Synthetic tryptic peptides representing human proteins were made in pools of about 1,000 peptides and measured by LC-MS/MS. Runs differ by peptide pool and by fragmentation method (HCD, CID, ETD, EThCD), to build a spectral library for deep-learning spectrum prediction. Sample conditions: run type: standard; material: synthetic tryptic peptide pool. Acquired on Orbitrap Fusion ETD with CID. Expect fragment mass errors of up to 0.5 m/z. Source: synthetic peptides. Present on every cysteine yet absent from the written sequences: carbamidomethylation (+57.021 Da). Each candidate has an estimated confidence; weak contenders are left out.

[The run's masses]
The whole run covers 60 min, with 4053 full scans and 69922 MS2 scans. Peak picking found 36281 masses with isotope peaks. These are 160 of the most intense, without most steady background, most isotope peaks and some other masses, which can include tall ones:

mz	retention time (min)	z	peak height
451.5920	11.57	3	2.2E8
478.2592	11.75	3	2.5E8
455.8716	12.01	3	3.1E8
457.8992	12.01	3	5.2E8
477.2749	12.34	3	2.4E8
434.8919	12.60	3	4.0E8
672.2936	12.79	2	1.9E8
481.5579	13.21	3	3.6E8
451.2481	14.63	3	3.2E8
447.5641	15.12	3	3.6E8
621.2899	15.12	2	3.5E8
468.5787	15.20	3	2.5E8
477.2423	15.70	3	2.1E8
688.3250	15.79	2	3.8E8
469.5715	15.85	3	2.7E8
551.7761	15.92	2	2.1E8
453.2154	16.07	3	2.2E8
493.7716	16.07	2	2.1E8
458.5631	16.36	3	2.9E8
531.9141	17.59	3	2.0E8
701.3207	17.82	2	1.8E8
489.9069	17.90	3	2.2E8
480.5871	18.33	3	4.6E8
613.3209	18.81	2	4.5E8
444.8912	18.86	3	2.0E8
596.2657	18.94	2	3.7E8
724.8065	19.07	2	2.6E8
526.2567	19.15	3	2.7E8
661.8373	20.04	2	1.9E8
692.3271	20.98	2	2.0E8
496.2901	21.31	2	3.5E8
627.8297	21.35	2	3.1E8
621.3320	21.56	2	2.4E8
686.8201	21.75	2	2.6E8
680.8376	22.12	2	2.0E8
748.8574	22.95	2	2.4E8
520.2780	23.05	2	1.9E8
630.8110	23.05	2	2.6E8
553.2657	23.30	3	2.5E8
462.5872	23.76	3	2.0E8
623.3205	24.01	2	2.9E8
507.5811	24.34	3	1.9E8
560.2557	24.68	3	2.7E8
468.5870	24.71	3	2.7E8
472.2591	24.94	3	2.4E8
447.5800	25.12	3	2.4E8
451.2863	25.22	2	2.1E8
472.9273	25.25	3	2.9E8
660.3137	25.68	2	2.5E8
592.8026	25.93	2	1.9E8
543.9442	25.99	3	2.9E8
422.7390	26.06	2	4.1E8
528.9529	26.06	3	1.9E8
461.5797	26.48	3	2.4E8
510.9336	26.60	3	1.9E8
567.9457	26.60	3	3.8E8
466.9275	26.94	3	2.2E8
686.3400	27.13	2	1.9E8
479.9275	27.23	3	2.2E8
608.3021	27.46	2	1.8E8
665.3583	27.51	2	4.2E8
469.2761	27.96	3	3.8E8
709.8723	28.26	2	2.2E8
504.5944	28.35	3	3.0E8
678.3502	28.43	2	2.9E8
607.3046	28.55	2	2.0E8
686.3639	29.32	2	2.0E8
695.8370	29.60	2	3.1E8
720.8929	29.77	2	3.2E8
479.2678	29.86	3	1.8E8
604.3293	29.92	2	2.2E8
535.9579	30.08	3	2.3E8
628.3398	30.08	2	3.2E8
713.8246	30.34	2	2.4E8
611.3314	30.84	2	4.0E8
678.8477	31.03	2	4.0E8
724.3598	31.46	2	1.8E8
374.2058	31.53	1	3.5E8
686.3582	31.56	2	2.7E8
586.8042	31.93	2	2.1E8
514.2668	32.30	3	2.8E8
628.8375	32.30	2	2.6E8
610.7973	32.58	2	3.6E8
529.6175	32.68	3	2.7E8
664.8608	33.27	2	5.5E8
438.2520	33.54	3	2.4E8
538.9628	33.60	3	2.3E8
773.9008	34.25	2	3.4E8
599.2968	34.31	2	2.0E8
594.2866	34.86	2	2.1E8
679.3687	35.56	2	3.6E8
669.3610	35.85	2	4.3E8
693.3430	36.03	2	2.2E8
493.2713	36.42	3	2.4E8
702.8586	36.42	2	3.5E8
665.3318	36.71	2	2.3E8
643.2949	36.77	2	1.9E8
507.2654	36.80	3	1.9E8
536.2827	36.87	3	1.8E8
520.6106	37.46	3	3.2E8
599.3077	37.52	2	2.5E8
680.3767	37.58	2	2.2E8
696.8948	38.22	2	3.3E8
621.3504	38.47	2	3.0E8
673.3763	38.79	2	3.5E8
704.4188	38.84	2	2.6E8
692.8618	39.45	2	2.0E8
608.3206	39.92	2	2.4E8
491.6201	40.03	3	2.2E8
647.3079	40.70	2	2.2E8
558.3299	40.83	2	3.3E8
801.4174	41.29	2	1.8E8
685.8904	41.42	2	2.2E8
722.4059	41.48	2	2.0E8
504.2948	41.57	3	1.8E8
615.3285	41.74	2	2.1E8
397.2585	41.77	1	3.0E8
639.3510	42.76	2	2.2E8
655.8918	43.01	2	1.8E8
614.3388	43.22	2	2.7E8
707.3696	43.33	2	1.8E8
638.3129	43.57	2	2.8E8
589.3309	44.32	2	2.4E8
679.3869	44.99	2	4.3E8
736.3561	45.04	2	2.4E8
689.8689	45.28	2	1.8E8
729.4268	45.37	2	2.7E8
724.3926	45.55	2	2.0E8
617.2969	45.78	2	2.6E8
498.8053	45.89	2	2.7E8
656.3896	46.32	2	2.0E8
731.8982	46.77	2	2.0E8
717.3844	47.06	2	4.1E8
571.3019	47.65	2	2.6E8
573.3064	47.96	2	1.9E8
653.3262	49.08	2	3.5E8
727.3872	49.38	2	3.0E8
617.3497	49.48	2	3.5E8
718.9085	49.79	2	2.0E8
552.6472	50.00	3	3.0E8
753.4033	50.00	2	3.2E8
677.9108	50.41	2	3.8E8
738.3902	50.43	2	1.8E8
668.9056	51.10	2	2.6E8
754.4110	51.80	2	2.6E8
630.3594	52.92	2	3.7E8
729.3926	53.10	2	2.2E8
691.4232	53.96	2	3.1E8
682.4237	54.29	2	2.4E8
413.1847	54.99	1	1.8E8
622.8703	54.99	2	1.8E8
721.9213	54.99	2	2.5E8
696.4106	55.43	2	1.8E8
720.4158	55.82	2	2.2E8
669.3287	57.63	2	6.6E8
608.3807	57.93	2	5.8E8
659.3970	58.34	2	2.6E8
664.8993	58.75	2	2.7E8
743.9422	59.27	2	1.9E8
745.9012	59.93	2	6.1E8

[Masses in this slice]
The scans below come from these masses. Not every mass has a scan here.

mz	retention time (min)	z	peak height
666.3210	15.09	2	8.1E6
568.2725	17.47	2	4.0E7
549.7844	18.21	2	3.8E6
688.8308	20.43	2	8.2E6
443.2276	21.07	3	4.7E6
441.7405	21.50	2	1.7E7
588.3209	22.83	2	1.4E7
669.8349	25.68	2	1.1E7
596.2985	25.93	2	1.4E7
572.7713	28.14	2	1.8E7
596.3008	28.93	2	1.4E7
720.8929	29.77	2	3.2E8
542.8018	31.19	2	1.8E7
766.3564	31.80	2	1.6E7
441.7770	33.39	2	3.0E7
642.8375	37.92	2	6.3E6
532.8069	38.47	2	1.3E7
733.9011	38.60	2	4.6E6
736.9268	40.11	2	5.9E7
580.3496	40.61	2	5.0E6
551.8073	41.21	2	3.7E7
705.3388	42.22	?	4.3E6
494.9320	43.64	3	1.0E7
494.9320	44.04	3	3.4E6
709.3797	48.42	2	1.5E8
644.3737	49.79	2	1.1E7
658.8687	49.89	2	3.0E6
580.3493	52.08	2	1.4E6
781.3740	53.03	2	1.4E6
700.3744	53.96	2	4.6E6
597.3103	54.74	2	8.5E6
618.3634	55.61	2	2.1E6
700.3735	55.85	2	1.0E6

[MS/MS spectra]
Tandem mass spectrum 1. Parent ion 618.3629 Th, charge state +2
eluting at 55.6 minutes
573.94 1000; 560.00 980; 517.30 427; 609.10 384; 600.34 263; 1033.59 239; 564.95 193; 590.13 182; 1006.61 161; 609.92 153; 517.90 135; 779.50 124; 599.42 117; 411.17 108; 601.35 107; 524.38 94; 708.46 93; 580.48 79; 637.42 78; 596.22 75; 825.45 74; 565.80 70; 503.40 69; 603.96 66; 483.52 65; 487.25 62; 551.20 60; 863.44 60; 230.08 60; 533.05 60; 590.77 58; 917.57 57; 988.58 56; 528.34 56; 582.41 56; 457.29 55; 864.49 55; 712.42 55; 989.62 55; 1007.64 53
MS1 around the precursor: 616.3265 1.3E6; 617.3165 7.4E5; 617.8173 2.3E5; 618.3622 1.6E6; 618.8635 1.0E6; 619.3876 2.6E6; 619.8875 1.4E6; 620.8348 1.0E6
Assigned peaks:
b2 230.08
y4 411.17
b4 457.29
b10++ 517.30
y5 524.38
b5 528.34
b11-H2O++ 564.95
b11++ 573.94
b6-NH3 582.41
b6 599.42
precursor-H2O++ 609.10
y6 637.42
y7 708.46
b7 712.42
y8 779.50
b8 825.45
y10-H2O 988.58
y10 1006.61
y10 iso1 1007.64
b10 1033.59
Candidates, best first: {"TQNLAALLHAIA": "99%"}

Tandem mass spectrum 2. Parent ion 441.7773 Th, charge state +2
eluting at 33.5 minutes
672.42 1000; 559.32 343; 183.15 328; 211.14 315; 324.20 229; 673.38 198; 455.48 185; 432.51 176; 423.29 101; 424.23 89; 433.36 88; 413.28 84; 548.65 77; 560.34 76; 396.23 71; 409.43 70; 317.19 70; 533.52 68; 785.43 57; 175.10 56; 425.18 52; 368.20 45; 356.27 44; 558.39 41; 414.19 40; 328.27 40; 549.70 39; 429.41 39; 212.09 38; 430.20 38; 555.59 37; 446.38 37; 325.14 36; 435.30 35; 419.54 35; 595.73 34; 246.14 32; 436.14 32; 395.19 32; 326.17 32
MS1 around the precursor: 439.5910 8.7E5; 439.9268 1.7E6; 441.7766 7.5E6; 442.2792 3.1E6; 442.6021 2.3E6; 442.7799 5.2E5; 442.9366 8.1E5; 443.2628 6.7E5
Assigned peaks:
y1 175.10
a2 183.15
b2 211.14
y2 246.14
y3 317.19
b3 324.20
precursor-H2O++ 432.51
y4 446.38
y5 559.32
y5 iso1 560.34
y6 672.42
y6 iso1 673.38
y7 785.43
Candidates, best first: {"PILIEAAR": "95%"}

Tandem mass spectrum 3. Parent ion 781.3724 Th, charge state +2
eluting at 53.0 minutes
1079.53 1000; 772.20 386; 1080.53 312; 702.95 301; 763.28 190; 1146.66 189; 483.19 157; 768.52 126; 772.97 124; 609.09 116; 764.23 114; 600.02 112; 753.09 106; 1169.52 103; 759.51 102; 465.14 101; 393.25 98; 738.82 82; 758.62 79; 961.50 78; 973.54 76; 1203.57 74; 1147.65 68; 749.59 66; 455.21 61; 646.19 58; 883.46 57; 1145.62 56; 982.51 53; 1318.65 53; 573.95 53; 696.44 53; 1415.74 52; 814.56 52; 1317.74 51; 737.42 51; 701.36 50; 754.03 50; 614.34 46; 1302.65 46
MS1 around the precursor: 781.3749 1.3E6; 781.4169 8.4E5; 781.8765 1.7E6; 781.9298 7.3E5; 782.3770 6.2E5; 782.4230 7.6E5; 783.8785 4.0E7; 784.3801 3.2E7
Assigned peaks:
y3 393.25
a4 455.21
b4-H2O 465.14
b4 483.19
y10-H2O++ 600.02
y10++ 609.09
y12++ 702.95
y6 768.52
precursor-H2O++ 772.20
y7 883.46
y8 982.51
y9 1079.53
y9 iso1 1080.53
b10 1169.52
y11 1317.74
y11 iso1 1318.65
Candidates, best first: {"[Acetyl]-DSTHPVDFLDAFR": "85%"}

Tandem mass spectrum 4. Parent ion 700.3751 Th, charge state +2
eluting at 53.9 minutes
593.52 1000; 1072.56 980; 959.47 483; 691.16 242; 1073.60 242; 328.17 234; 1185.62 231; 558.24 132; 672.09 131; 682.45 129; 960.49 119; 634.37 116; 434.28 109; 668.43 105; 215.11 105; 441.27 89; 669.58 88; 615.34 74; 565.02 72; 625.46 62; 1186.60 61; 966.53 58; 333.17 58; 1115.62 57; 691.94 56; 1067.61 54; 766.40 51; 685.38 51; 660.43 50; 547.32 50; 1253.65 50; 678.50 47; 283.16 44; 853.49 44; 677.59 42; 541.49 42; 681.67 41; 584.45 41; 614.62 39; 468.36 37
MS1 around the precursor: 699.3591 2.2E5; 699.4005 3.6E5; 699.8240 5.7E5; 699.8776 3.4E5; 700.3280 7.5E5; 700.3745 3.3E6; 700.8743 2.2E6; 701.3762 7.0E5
Assigned peaks:
b2 215.11
b3 328.17
y3 333.17
y4 434.28
b4 441.27
y5 547.32
y11-H2O++ 584.45
y11++ 593.52
y6 634.37
precursor-H2O++ 691.16
b7 766.40
b8 853.49
y9 959.47
y9 iso1 960.49
b9 966.53
b10 1067.61
y10 1072.56
y10 iso1 1073.60
y11 1185.62
y11 iso1 1186.60
b12 1253.65
Candidates, best first: {"DVILD[Dehydrated]DLSLTGEK": "45%", "DVILDD[Dehydrated]LSLTGEK": "45%"}
The site of the modification is ambiguous.

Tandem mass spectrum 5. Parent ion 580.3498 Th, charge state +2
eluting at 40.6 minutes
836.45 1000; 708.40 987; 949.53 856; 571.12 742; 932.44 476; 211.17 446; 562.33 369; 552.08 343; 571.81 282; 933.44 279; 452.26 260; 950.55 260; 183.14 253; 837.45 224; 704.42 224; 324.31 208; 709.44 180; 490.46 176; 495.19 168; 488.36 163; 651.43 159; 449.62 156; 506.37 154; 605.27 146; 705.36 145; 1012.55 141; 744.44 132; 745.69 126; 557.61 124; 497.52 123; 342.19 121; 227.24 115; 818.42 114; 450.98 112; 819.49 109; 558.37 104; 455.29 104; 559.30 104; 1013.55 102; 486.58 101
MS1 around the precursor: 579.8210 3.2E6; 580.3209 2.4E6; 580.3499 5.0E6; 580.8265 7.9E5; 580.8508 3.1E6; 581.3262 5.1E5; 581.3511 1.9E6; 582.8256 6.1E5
Assigned peaks:
a2 183.14
b2 211.17
b3 324.31
b4 452.26
y4 488.36
precursor-H2O++ 571.12
y5 651.43
y6 708.40
y6 iso1 709.44
y7-H2O 818.42
y7 836.45
y7 iso1 837.45
y8 949.53
y8 iso1 950.55
Candidates, best first: {"PLIQGYTVLR": "99%"}

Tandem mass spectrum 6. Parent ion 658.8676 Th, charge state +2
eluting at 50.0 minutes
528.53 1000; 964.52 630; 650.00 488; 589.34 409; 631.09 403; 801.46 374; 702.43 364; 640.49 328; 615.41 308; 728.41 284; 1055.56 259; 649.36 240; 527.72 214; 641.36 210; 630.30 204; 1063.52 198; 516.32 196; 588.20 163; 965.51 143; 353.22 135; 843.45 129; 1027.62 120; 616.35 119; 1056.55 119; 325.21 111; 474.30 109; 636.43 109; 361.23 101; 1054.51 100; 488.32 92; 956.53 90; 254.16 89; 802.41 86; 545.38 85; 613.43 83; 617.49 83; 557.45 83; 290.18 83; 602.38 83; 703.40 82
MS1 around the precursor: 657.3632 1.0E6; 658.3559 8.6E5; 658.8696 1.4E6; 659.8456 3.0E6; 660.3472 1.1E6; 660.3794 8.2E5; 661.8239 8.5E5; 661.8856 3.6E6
Assigned peaks:
b3 254.16
y2 290.18
a4 325.21
b4 353.22
y3 361.23
y4 474.30
a5 488.32
b5 516.32
y5 589.34
b6 615.41
b6 iso1 616.35
y11++ 630.30
precursor-H2O++ 650.00
y6 702.43
y6 iso1 703.40
b7 728.41
y7 801.46
y7 iso1 802.41
b8 843.45
b9 956.53
y8 964.52
y8 iso1 965.51
b10 1027.62
y9 1063.52
Candidates, best first: {"GPVVYVLDLADR": "99%"}

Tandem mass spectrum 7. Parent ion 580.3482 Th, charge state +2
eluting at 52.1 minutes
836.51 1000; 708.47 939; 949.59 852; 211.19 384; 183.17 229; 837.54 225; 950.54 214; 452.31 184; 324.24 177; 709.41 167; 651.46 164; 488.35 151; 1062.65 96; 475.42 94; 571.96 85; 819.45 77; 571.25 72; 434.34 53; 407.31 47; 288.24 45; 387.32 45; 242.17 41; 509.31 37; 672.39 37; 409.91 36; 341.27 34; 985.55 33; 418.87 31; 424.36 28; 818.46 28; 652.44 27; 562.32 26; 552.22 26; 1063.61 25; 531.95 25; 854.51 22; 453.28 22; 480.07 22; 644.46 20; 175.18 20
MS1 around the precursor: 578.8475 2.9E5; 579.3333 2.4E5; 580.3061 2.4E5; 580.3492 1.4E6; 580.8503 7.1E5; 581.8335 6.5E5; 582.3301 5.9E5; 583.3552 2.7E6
The same precursor as scan 5, but 11 min later. Recurring here: scan 5's b2, b3, b4, y4, y5, y6, y7 and y8.
Assigned peaks:
y1 175.18
a2 183.17
b2 211.19
y2 288.24
b3 324.24
y3 387.32
y7-H2O++ 409.91
y7++ 418.87
a4 424.36
b4-H2O 434.34
b4 452.31
b4 iso1 453.28
y8++ 475.42
y4 488.35
b5 509.31
y9++ 531.95
a6 644.46
y5 651.46
y5 iso1 652.44
b6 672.39
y6 708.47
y6 iso1 709.41
y7-H2O 818.46
y7-NH3 819.45
y7 836.51
y7 iso1 837.54
b8-H2O 854.51
y8 949.59
y8 iso1 950.54
b9 985.55
y9 1062.65
y9 iso1 1063.61
Candidates, best first: {"PLIQGYTVLR": "99%"}

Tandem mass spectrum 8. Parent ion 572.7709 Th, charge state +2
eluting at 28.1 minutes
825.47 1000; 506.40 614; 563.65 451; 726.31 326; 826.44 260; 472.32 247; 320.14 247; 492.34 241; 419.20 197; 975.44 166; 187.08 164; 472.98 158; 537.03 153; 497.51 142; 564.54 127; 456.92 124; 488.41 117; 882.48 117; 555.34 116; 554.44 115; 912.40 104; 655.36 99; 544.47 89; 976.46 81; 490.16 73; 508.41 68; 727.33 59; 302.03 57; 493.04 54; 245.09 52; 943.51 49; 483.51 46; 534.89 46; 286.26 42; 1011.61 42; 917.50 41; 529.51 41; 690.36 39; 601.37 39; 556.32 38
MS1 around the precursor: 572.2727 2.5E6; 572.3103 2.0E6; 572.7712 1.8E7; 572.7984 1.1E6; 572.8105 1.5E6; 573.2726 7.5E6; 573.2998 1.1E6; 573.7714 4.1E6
Assigned peaks:
y2-H2O 245.09
y3-H2O 302.03
y3 320.14
y4 419.20
y5-H2O 472.32
b9++ 506.40
b4 508.41
precursor-H2O++ 563.65
b5 655.36
b6 726.31
b6 iso1 727.33
b7 825.47
b7 iso1 826.44
b8 882.48
b9 1011.61
Candidates, best first: {"LEHQFAVGED": "99%"}

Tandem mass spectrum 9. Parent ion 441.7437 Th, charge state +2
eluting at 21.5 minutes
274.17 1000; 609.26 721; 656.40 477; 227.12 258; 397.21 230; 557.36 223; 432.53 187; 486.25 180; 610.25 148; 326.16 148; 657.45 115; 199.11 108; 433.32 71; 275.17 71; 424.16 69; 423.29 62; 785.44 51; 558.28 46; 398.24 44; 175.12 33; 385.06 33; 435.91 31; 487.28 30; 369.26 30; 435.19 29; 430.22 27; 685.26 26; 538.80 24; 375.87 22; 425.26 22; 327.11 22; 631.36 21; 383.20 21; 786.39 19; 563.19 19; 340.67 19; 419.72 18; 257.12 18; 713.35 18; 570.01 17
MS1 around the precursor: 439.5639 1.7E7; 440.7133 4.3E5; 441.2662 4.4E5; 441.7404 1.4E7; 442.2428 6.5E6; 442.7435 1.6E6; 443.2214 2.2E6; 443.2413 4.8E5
Assigned peaks:
y1 175.12
a2 199.11
b2 227.12
y2-NH3 257.12
y2 274.17
b3 326.16
a4 369.26
b4 397.21
b4 iso1 398.24
precursor-H2O++ 432.53
y4 486.25
y4 iso1 487.28
y5 557.36
y5 iso1 558.28
b6 609.26
b6 iso1 610.25
y6 656.40
y6 iso1 657.45
y7 785.44
y7 iso1 786.39
Candidates, best first: {"PEVAPDVR": "90%"}

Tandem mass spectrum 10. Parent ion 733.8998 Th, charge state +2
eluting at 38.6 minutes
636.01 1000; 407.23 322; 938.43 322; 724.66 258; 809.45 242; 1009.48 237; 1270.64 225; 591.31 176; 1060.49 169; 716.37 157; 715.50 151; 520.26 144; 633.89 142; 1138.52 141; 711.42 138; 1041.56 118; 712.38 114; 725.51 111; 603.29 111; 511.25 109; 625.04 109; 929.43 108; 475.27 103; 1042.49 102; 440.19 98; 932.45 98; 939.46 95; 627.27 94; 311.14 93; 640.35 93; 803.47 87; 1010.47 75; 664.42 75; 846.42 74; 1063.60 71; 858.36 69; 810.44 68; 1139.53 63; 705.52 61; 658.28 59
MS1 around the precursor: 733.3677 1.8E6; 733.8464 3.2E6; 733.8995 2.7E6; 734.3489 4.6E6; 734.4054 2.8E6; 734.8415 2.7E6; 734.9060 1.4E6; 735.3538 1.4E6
Assigned peaks:
b4 407.23
y4 475.27
y5 603.29
y11++ 636.01
b6 664.42
y6 716.37
y7 803.47
b8-H2O 846.42
y8 932.45
y9 1060.49
b10 1063.60
y11 1270.64
Candidates, best first: {"[Delta:H(2)C(2)]-VAPLQESIQAQEK": "90%"}

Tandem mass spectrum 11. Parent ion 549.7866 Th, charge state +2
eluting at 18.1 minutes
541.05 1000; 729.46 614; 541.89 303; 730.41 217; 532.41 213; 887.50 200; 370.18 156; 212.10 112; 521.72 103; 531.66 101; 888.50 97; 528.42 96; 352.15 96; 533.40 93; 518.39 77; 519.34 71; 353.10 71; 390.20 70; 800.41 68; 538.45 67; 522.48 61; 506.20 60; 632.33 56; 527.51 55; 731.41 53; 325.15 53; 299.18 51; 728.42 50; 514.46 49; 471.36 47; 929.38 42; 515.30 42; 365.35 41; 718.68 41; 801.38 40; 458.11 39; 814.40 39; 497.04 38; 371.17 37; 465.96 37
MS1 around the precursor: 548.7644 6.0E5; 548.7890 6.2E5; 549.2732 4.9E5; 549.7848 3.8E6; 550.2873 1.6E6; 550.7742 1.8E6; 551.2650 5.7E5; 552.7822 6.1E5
Assigned peaks:
b2 212.10
b3 299.18
b4-H2O 352.15
y7++ 365.35
b4 370.18
b4 iso1 371.17
y4 390.20
precursor-H2O++ 541.05
y6 632.33
y7 729.46
y7 iso1 730.41
y8 800.41
y8 iso1 801.38
y9 887.50
y9 iso1 888.50
Candidates, best first: {"PNSAPLEGGTR": "99%"}

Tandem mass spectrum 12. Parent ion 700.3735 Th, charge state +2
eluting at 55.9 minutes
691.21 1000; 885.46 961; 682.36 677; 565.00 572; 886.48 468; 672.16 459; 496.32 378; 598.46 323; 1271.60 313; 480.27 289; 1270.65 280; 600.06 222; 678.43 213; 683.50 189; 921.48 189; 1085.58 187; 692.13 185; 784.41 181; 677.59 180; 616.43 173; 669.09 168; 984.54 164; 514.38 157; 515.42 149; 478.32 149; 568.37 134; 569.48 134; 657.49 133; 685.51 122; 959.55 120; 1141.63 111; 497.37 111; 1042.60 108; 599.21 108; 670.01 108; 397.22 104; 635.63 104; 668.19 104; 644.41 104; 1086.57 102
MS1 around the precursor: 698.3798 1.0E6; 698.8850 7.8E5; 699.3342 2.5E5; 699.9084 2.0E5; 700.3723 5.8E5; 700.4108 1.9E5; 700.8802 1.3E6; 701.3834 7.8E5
Assigned peaks: -
Candidates, best first: none found

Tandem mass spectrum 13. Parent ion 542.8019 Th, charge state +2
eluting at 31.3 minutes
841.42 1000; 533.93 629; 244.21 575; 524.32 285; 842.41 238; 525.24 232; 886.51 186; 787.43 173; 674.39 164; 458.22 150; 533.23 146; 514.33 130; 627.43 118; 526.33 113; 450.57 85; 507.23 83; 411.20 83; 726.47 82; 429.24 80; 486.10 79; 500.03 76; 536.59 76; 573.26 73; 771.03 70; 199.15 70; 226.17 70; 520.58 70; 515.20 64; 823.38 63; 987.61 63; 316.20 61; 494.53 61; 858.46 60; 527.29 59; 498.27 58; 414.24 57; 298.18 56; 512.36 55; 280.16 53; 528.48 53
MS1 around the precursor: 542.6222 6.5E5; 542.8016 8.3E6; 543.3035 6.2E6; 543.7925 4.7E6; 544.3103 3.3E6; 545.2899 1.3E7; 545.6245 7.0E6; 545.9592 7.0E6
Assigned peaks:
b2 199.15
y2-H2O 226.17
y2 244.21
b3-H2O 280.16
b3 298.18
b4 411.20
y4 458.22
b5 512.36
precursor-H2O++ 533.93
y5 573.26
b6 627.43
y6 674.39
b7 726.47
y7 787.43
b8-H2O 823.38
b8 841.42
b8 iso1 842.41
y8 886.51
y9 987.61
Candidates, best first: {"PTVLTDVDPK": "99%"}

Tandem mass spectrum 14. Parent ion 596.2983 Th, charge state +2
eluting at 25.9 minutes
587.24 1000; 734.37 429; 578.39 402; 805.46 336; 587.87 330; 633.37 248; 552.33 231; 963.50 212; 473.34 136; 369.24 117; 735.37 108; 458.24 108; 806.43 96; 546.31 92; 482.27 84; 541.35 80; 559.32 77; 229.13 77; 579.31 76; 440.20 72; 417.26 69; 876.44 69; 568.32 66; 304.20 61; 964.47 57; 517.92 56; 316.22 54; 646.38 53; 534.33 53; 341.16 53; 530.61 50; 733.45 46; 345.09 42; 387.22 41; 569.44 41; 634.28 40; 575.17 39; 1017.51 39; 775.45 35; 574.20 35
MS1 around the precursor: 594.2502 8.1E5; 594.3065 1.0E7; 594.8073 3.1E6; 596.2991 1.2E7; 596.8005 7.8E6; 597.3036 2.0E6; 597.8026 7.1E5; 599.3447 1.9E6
Assigned peaks:
y2 304.20
b3 316.22
b4-H2O 369.24
b4 387.22
y3 417.26
b5-H2O 440.20
b5 458.24
b6-H2O 541.35
y4 546.31
b6 559.32
precursor-H2O++ 587.24
y5 633.37
y5 iso1 634.28
b7 646.38
y6 734.37
y6 iso1 735.37
b8 775.45
y7 805.46
y7 iso1 806.43
y8 876.44
b10 1017.51
Candidates, best first: {"DSIAATSELER": "65%", "DISAATSELER": "30%"}
The order of two neighbouring residues is in doubt.

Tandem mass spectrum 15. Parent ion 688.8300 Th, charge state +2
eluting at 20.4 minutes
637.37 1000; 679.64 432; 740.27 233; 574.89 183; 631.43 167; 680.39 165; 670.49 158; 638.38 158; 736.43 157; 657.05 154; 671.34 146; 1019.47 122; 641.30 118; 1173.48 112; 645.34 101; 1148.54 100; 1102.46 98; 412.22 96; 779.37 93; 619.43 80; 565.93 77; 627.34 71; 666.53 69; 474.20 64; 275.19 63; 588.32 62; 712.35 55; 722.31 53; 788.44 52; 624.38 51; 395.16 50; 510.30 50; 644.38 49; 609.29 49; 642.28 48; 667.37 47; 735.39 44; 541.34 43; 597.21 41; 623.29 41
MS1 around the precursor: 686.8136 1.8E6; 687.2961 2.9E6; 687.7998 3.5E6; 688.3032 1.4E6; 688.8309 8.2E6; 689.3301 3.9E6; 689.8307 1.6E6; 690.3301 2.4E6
Assigned peaks:
y3 275.19
y4-NH3 395.16
y4 412.22
y10++ 510.30
y11-H2O++ 565.93
y11++ 574.89
b6-H2O 623.29
y12++ 631.43
y6 637.37
y6 iso1 638.38
b6 641.30
b6 iso1 642.28
precursor-H2O++ 679.64
a7 712.35
b7-H2O 722.31
y7 736.43
b7 740.27
y10 1019.47
b10 1102.46
y11 1148.54
b11 1173.48
Candidates, best first: {"DLED[Dehydrated]GEVPQHAGK": "60%", "DLEDGE[Dehydrated]VPQHAGK": "25%"}
The site of the modification is ambiguous.

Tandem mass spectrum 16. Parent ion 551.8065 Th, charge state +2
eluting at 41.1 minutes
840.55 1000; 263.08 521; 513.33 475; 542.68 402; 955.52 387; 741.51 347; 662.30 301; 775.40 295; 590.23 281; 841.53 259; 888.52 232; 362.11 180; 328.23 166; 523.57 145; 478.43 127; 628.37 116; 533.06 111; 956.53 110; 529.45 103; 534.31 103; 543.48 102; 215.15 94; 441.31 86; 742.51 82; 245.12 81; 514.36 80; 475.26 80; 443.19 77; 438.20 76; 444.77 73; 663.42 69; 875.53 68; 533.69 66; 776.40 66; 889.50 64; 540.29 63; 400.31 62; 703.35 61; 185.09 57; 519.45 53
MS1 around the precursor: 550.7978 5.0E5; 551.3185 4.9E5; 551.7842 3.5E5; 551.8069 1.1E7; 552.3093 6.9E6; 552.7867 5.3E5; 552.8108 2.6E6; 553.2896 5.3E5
Assigned peaks:
y2-H2O 245.12
y2 263.08
y3 362.11
b4 400.31
y4 475.26
b9++ 478.43
b5 513.33
b5 iso1 514.36
precursor-H2O++ 542.68
y5 590.23
b6 628.37
y6 703.35
b7 741.51
b7 iso1 742.51
b8 840.55
b8 iso1 841.53
b9 955.52
Candidates, best first: {"KSLALDIVDE": "99%"}

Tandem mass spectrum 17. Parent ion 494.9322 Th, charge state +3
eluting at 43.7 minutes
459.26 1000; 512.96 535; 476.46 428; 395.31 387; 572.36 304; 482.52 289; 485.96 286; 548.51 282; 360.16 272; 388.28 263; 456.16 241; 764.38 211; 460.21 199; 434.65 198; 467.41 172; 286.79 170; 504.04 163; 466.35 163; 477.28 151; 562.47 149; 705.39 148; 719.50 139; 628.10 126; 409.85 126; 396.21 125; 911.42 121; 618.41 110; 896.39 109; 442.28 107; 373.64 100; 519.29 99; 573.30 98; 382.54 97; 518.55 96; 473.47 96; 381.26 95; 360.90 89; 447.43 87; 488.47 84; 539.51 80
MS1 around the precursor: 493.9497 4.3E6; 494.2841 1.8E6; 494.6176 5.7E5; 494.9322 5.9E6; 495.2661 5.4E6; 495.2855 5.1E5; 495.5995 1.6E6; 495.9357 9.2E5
Assigned peaks:
y5++ 286.79
y6++ 360.16
y3 388.28
y4-NH3 or b4-NH3 442.28
b8-H2O++ 447.43
b8++ 456.16
y4 or b4 459.26
y9++ or b9++ 512.96
b10-H2O++ 539.51
b10++ 548.51
y5 572.36
y5 iso1 573.30
y6 719.50
b7 764.38
b8 911.42
Candidates, best first: {"KTNN[Deamidated]FSAFLANVR": "50%", "KTN[Deamidated]NFSAFLANVR": "45%"}
The site of the modification is ambiguous.

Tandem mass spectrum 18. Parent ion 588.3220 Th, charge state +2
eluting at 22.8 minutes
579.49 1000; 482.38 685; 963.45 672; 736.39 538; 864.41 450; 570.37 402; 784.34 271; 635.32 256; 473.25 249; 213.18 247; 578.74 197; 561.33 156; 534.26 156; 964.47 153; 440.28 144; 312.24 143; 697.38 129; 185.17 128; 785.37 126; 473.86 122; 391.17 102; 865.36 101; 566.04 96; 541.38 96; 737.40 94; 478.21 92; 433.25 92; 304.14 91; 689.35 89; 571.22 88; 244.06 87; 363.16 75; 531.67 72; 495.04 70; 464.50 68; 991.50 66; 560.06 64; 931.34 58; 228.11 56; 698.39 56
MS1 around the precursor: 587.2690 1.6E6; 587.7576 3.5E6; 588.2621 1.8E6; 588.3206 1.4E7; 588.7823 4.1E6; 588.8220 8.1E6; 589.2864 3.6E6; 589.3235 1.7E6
Assigned peaks:
a2 185.17
b2 213.18
y2 304.14
b3 312.24
y3 433.25
b4 440.28
y8-H2O++ 473.25
y8++ 482.38
y9++ 531.67
y4 534.26
b5 541.38
precursor-H2O++ 579.49
y5 635.32
y6 736.39
y6 iso1 737.40
y7 864.41
y7 iso1 865.36
y8 963.45
y8 iso1 964.47
Candidates, best first: {"LVVQTTTEER": "99%"}

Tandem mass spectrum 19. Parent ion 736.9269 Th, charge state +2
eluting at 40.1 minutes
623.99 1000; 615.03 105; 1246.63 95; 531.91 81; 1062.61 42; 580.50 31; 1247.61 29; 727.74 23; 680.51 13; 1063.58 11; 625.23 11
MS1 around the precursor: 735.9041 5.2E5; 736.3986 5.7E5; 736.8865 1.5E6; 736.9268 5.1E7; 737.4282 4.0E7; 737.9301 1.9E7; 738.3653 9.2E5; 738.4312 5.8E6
Assigned peaks:
y9++ 531.91
y11-H2O++ 615.03
y11++ 623.99
precursor-H2O++ 727.74
y9 1062.61
y9 iso1 1063.58
y11 1246.63
y11 iso1 1247.61
Candidates, best first: {"IIPSPDDSKFLLK": "90%"}

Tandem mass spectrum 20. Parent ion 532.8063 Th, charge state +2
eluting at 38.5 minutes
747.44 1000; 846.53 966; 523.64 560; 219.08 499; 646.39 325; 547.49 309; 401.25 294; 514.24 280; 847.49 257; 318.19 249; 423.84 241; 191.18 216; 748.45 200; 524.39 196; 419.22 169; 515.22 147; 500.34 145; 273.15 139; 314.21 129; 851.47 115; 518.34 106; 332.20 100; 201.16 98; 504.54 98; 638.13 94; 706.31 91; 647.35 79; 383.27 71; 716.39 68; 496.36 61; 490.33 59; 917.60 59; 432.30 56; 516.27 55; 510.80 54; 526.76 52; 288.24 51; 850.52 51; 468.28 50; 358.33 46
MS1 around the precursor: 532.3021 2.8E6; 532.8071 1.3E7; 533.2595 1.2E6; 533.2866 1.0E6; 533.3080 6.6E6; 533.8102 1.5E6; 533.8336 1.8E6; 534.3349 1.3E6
Assigned peaks:
a2 191.18
b2-H2O or y2-NH3 201.16
b2 219.08
y3-NH3 314.21
b3 318.19
b4-H2O 401.25
b4 419.22
y8++ 423.84
y4 432.30
a5 490.33
b5-H2O 500.34
b5 518.34
precursor-H2O++ 523.64
y5 547.49
y6 646.39
y6 iso1 647.35
b7-H2O 716.39
y7 747.44
y7 iso1 748.45
y8 846.53
b8 847.49
y9 917.60
Candidates, best first: {"FAVTVDTLAK": "99%"}

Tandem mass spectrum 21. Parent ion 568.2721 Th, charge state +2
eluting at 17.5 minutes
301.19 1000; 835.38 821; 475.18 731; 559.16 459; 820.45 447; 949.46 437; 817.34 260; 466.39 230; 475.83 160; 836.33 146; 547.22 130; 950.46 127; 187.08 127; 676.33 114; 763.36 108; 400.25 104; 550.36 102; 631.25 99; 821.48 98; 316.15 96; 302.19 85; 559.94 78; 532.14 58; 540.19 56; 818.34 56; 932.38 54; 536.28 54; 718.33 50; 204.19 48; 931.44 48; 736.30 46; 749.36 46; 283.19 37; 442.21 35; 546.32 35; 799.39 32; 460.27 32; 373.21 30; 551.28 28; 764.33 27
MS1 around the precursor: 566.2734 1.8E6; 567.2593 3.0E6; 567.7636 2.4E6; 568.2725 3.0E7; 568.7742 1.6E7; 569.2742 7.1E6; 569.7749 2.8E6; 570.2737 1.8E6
Assigned peaks:
b2 187.08
y2 204.19
y3-H2O 283.19
y3 301.19
b3 316.15
b4 373.21
y4 400.25
b5-H2O 442.21
b5 460.27
y9-H2O++ 466.39
y9++ 475.18
y5 547.22
precursor-H2O++ 559.16
y6 676.33
b7-H2O 718.33
b7 736.30
y7 763.36
y7 iso1 764.33
b8-H2O 817.34
y8 820.45
y8 iso1 821.48
b8 835.38
b8 iso1 836.33
y9-H2O 931.44
y9 949.46
y9 iso1 950.46
Candidates, best first: {"SVEGSEM[Oxidation]VPGK": "99%"}

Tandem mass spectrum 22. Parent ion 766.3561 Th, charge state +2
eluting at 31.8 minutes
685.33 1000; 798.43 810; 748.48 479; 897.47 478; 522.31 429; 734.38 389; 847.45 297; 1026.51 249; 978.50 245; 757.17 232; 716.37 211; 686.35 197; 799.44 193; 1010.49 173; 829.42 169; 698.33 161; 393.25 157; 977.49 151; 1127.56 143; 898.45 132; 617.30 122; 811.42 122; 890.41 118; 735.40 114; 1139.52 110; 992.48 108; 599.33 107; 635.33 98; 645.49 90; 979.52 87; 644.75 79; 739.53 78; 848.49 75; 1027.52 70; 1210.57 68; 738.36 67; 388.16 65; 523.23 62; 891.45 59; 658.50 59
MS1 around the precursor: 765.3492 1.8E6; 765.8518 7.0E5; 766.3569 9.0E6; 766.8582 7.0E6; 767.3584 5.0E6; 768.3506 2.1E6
Assigned peaks:
b4-NH3 388.16
y3 393.25
y4 522.31
y4 iso1 523.23
b6-H2O 617.30
b6 635.33
y11++ 658.50
y5 685.33
y5 iso1 686.35
b7-H2O 716.37
b7 734.38
b7 iso1 735.40
y6 798.43
y6 iso1 799.44
b8-H2O 829.42
b8 847.45
b8 iso1 848.49
y7 897.47
y7 iso1 898.45
b9-H2O 992.48
b9 1010.49
y8 1026.51
y8 iso1 1027.52
y9 1127.56
b10 1139.52
Candidates, best first: {"TDSTTEVIYEAM[Oxidation]R": "99%"}

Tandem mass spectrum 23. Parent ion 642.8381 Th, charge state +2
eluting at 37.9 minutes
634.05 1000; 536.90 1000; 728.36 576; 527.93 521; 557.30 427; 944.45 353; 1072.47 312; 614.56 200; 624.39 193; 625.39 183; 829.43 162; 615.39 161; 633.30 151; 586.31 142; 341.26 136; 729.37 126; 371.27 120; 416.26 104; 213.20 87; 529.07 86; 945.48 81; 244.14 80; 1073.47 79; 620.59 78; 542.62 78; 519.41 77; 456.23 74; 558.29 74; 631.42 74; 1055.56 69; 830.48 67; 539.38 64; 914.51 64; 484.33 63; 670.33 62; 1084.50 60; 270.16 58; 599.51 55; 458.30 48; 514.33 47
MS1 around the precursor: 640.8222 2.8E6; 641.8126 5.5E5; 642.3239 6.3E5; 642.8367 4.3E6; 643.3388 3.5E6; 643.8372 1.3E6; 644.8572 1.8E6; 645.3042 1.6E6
Assigned peaks:
b2 or y2 213.20
y3 270.16
b3 341.26
y4 371.27
b4 456.23
y5 484.33
y10-H2O++ 527.93
y10++ 536.90
b5-H2O 539.38
b5 557.30
b5 iso1 558.29
y11++ 586.31
y6 631.42
precursor-H2O++ 634.05
y7 728.36
y7 iso1 729.37
y8 829.43
y8 iso1 830.48
b8 914.51
y9 944.45
y9 iso1 945.48
y10 1072.47
y10 iso1 1073.47
Candidates, best first: {"LVQDTPFLTGHG": "99%"}

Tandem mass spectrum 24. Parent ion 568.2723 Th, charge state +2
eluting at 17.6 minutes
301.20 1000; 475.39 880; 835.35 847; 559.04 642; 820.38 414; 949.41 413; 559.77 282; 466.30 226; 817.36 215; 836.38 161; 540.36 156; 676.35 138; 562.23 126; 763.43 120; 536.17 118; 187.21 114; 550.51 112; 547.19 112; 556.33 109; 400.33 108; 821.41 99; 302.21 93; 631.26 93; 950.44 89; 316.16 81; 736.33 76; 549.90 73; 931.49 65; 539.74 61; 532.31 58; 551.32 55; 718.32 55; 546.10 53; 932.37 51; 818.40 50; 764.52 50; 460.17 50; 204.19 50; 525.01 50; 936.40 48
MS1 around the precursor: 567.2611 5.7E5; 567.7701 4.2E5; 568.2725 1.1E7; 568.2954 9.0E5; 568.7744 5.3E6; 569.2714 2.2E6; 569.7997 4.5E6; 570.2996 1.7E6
Same precursor as scan 21 and at about the same time. The peaks in common include scan 21's y3, y4, y5, y6, y7, y8, y9 and y9++.
Assigned peaks:
b2 187.21
y2 204.19
y3 301.20
b3 316.16
y4 400.33
b5 460.17
y9-H2O++ 466.30
y9++ 475.39
y10++ 525.01
y5 547.19
precursor-H2O++ 559.04
y6 676.35
b7-H2O 718.32
b7 736.33
y7 763.43
y7 iso1 764.52
b8-H2O 817.36
b8-H2O iso1 818.40
y8 820.38
y8 iso1 821.41
b8 835.35
b8 iso1 836.38
y9-H2O 931.49
y9 949.41
y9 iso1 950.44
Candidates, best first: {"SVEGSEM[Oxidation]VPGK": "99%"}

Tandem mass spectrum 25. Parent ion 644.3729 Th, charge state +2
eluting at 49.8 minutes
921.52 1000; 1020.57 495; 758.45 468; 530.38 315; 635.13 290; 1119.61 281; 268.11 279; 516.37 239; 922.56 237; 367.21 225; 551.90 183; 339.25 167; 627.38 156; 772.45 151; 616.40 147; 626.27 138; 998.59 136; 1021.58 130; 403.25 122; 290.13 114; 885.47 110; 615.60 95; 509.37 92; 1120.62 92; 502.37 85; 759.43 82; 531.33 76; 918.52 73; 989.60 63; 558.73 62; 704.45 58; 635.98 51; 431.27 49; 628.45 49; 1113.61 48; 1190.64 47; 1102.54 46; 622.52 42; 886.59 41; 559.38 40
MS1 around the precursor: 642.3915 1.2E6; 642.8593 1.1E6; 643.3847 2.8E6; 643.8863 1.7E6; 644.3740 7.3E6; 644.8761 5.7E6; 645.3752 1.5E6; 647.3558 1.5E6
Assigned peaks:
b3 268.11
y2 290.13
a4 339.25
b4 367.21
y3 403.25
y4 516.37
b5 530.38
b5 iso1 531.33
y5-H2O 627.38
y5-H2O iso1 628.45
precursor-H2O++ 635.13
y6 758.45
y6 iso1 759.43
b7 772.45
b8 885.47
b8 iso1 886.59
y7 921.52
y7 iso1 922.56
b9 998.59
y8 1020.57
y8 iso1 1021.58
y9-NH3 1102.54
b10 1113.61
y9 1119.61
y9 iso1 1120.62
y10 1190.64
Candidates, best first: {"PAVVYIEILDR": "99%"}

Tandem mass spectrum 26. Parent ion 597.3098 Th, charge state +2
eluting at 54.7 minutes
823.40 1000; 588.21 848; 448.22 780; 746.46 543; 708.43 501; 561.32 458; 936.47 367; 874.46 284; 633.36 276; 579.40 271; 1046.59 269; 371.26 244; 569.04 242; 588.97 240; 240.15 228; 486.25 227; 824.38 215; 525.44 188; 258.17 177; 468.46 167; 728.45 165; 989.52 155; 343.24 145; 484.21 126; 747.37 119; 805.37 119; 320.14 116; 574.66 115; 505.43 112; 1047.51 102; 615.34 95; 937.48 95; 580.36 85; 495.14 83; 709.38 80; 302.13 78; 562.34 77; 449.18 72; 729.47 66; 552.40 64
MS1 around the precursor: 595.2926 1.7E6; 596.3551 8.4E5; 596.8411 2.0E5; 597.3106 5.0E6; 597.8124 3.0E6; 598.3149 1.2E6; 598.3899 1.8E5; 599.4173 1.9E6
Assigned peaks:
b3-H2O 240.15
b3 258.17
y3-H2O 302.13
y3 320.14
a4 343.24
b4 371.26
y4 448.22
y4 iso1 449.18
b5 486.25
y9++ 525.44
y5 561.32
y5 iso1 562.34
y10++ 569.04
precursor-H2O++ 588.21
b6-H2O 615.34
b6 633.36
y6 708.43
y6 iso1 709.38
b7-H2O 728.45
b7-H2O iso1 729.47
b7 746.46
b7 iso1 747.37
y7-H2O 805.37
y7 823.40
y7 iso1 824.38
b8 874.46
y8 936.47
y8 iso1 937.48
b9 989.52
b10 1046.59
b10 iso1 1047.51
Candidates, best first: {"GSLLDFLKDGE": "99%"}

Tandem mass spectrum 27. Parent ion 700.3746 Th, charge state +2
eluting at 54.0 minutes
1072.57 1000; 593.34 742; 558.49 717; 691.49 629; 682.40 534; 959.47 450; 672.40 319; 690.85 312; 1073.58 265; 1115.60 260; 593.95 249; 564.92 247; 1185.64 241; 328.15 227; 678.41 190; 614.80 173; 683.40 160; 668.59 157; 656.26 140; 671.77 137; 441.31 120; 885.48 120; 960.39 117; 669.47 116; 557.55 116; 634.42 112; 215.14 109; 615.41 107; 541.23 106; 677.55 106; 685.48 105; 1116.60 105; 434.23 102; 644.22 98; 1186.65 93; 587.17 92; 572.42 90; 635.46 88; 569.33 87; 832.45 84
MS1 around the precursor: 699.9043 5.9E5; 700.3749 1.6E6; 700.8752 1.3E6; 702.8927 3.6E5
Assigned peaks:
b2 215.14
b3 328.15
y4 434.23
b4 441.31
y11++ 593.34
y6 634.42
precursor-H2O++ 691.49
y9 959.47
y9 iso1 960.39
y10 1072.57
y10 iso1 1073.58
y11 1185.64
y11 iso1 1186.65
Candidates, best first: {"DVILD[Dehydrated]DLSLTGEK": "20%", "DVILDD[Dehydrated]LSLTGEK": "20%"}
The site of the modification is ambiguous.

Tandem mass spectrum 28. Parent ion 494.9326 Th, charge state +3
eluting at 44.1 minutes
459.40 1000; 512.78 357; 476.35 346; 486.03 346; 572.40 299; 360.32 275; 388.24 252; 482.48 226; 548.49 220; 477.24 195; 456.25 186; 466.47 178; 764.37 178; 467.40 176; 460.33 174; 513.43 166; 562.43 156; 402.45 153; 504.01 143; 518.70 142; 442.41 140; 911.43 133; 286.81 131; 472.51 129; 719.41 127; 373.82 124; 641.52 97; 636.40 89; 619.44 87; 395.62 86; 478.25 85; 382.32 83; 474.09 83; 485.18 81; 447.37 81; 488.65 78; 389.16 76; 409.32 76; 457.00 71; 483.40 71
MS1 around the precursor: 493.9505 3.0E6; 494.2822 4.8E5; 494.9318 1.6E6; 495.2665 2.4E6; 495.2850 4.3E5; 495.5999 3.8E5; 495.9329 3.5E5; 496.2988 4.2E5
Assigned peaks:
y5++ 286.81
y6++ 360.32
b7-H2O++ 373.82
y3 388.24
y3 iso1 389.16
y7++ 395.62
b8-H2O++ 447.37
b8++ 456.25
y4 459.40
y4 iso1 460.33
b9-H2O++ or y9-H2O++ 504.01
y9++ or b9++ 512.78
b10++ 548.49
y5 572.40
y6 719.41
b7 764.37
b8 911.43
Candidates, best first: {"KTNN[Deamidated]FSAFLANVR": "45%", "KTN[Deamidated]NFSAFLANVR": "40%"}
The site of the modification is ambiguous.

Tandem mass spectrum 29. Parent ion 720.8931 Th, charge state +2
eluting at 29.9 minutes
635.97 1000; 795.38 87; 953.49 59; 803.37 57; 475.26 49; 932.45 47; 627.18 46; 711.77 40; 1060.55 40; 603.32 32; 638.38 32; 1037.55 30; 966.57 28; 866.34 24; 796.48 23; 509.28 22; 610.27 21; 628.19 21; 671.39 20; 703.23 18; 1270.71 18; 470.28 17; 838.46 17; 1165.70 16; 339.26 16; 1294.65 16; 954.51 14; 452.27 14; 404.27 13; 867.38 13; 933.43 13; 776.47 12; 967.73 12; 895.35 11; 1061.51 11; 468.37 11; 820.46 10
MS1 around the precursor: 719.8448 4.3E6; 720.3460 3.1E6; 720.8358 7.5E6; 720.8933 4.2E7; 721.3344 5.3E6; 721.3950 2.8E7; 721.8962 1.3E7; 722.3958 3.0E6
Relative to scan 10, this peptide measures about 26.01 Da lighter. Recurring here: that scan's y4, y5, y7, y8, y9 and y11++. Shifted by that mass: that scan's b6 to 638.38, b10 to 1037.55.
Assigned peaks:
y4 475.26
b5 509.28
y5 603.32
a6 610.27
y11++ 635.97
b6 638.38
y12++ 671.39
precursor-H2O++ 711.77
y7 803.37
b8-H2O 820.46
b8 838.46
y8 932.45
y8 iso1 933.43
b9 966.57
b9 iso1 967.73
b10 1037.55
y9 1060.55
y9 iso1 1061.51
b12 1294.65
Candidates, best first: {"VAPLQESIQAQEK": "99%"}

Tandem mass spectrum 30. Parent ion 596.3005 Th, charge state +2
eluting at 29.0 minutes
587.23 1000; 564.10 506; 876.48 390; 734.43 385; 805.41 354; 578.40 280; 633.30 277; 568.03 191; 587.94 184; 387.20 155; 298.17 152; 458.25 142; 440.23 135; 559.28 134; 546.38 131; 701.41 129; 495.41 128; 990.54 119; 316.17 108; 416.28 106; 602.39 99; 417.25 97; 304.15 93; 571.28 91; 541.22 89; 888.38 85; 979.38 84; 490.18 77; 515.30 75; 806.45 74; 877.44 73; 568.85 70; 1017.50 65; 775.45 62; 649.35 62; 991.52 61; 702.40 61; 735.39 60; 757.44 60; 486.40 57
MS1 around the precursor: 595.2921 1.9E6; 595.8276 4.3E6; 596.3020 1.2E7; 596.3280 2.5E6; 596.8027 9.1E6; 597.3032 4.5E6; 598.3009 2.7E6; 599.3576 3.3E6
Assigned peaks:
b3-H2O 298.17
y2 304.15
b3 316.17
b4 387.20
y3 417.25
b5-H2O 440.23
b5 458.25
y9-H2O++ 486.40
y9++ 495.41
b6-H2O 541.22
y4 546.38
b6 559.28
precursor-H2O++ 587.23
y5 633.30
y6 734.43
y6 iso1 735.39
b8-H2O 757.44
b8 775.45
y7 805.41
y7 iso1 806.45
y8 876.48
y8 iso1 877.44
b9 888.38
b10 1017.50
Candidates, best first: {"DSIAATSELER": "99%"}

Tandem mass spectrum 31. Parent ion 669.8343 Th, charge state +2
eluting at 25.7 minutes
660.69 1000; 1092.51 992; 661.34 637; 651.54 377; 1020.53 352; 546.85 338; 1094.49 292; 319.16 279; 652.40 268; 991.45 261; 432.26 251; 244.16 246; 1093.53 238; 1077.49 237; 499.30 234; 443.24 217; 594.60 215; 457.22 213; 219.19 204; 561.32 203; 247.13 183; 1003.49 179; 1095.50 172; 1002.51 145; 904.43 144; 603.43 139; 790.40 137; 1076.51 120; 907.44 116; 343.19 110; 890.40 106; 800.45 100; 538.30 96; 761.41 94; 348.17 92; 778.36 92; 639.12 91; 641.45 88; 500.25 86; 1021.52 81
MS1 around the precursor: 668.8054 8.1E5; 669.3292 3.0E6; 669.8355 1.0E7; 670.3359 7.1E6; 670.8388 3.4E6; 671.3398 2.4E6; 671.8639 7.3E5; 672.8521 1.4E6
Assigned peaks:
a2 219.19
y2-H2O 244.16
b2 247.13
y3 319.16
b3 348.17
y4 432.26
y10++ 546.85
y5 561.32
b11++ 603.43
precursor-H2O++ 660.69
b7-NH3 761.41
b7 778.36
y7 790.40
b8-NH3 890.40
y8 904.43
b8 907.44
y9 991.45
b9-H2O 1002.51
b9-NH3 1003.49
b9 1020.53
b9 iso1 1021.52
b10 1077.49
y10 1092.51
y10 iso1 1093.53
Candidates, best first: {"FVTSNTQELGKD": "99%"}

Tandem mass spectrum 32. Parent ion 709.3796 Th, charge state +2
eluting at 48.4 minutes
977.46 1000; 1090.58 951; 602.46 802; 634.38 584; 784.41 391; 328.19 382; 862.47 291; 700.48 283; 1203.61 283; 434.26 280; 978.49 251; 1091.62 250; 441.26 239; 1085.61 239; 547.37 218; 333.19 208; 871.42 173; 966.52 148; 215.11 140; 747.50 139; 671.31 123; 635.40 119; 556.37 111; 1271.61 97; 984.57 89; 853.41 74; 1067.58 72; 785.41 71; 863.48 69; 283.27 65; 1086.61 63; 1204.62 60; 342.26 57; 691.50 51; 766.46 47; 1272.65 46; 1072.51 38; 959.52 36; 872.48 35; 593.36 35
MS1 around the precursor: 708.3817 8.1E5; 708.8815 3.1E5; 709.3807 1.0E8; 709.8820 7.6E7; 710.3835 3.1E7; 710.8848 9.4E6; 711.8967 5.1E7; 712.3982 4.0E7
Assigned peaks:
b2 215.11
b3 328.19
y3 333.19
y4 434.26
b4 441.26
y5 547.37
b5 556.37
y11-H2O++ 593.36
y11++ 602.46
y6 634.38
y6 iso1 635.40
b6 671.31
precursor-H2O++ 700.48
y7 747.50
b7-H2O 766.46
b7 784.41
b7 iso1 785.41
b8-H2O 853.41
y8 862.47
y8 iso1 863.48
b8 871.42
b8 iso1 872.48
y9-H2O 959.52
b9-H2O 966.52
y9 977.46
y9 iso1 978.49
b9 984.57
b10-H2O 1067.58
y10-H2O 1072.51
b10 1085.61
b10 iso1 1086.61
y10 1090.58
y10 iso1 1091.62
y11 1203.61
y11 iso1 1204.62
b12 1271.61
b12 iso1 1272.65
Candidates, best first: {"DVILDDLSLTGEK": "99%"}

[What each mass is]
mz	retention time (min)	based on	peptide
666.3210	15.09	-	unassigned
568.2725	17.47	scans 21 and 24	SVEGSEM[Oxidation]VPGK
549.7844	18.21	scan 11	PNSAPLEGGTR
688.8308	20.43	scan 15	DLED[Dehydrated]GEVPQHAGK (site uncertain)
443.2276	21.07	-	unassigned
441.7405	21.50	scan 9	PEVAPDVR
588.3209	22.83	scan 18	LVVQTTTEER
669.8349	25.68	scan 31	FVTSNTQELGKD
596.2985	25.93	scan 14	DSIAATSELER (uncertain)
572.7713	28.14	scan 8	LEHQFAVGED
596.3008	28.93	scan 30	DSIAATSELER
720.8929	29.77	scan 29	VAPLQESIQAQEK
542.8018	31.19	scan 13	PTVLTDVDPK
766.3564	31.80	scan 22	TDSTTEVIYEAM[Oxidation]R
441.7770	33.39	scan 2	PILIEAAR
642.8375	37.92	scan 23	LVQDTPFLTGHG
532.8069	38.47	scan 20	FAVTVDTLAK
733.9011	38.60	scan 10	[Delta:H(2)C(2)]-VAPLQESIQAQEK
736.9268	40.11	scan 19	IIPSPDDSKFLLK
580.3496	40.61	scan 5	PLIQGYTVLR
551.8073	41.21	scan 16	KSLALDIVDE
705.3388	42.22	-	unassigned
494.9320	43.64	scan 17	KTNN[Deamidated]FSAFLANVR (site uncertain)
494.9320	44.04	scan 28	KTNN[Deamidated]FSAFLANVR (site uncertain)
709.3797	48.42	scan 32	DVILDDLSLTGEK
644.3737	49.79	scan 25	PAVVYIEILDR
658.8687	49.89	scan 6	GPVVYVLDLADR
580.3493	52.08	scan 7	PLIQGYTVLR
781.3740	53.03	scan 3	[Acetyl]-DSTHPVDFLDAFR
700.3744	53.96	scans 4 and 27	DVILD[Dehydrated]DLSLTGEK (site uncertain)
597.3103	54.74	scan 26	GSLLDFLKDGE
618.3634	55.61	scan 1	TQNLAALLHAIA
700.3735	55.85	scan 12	unassigned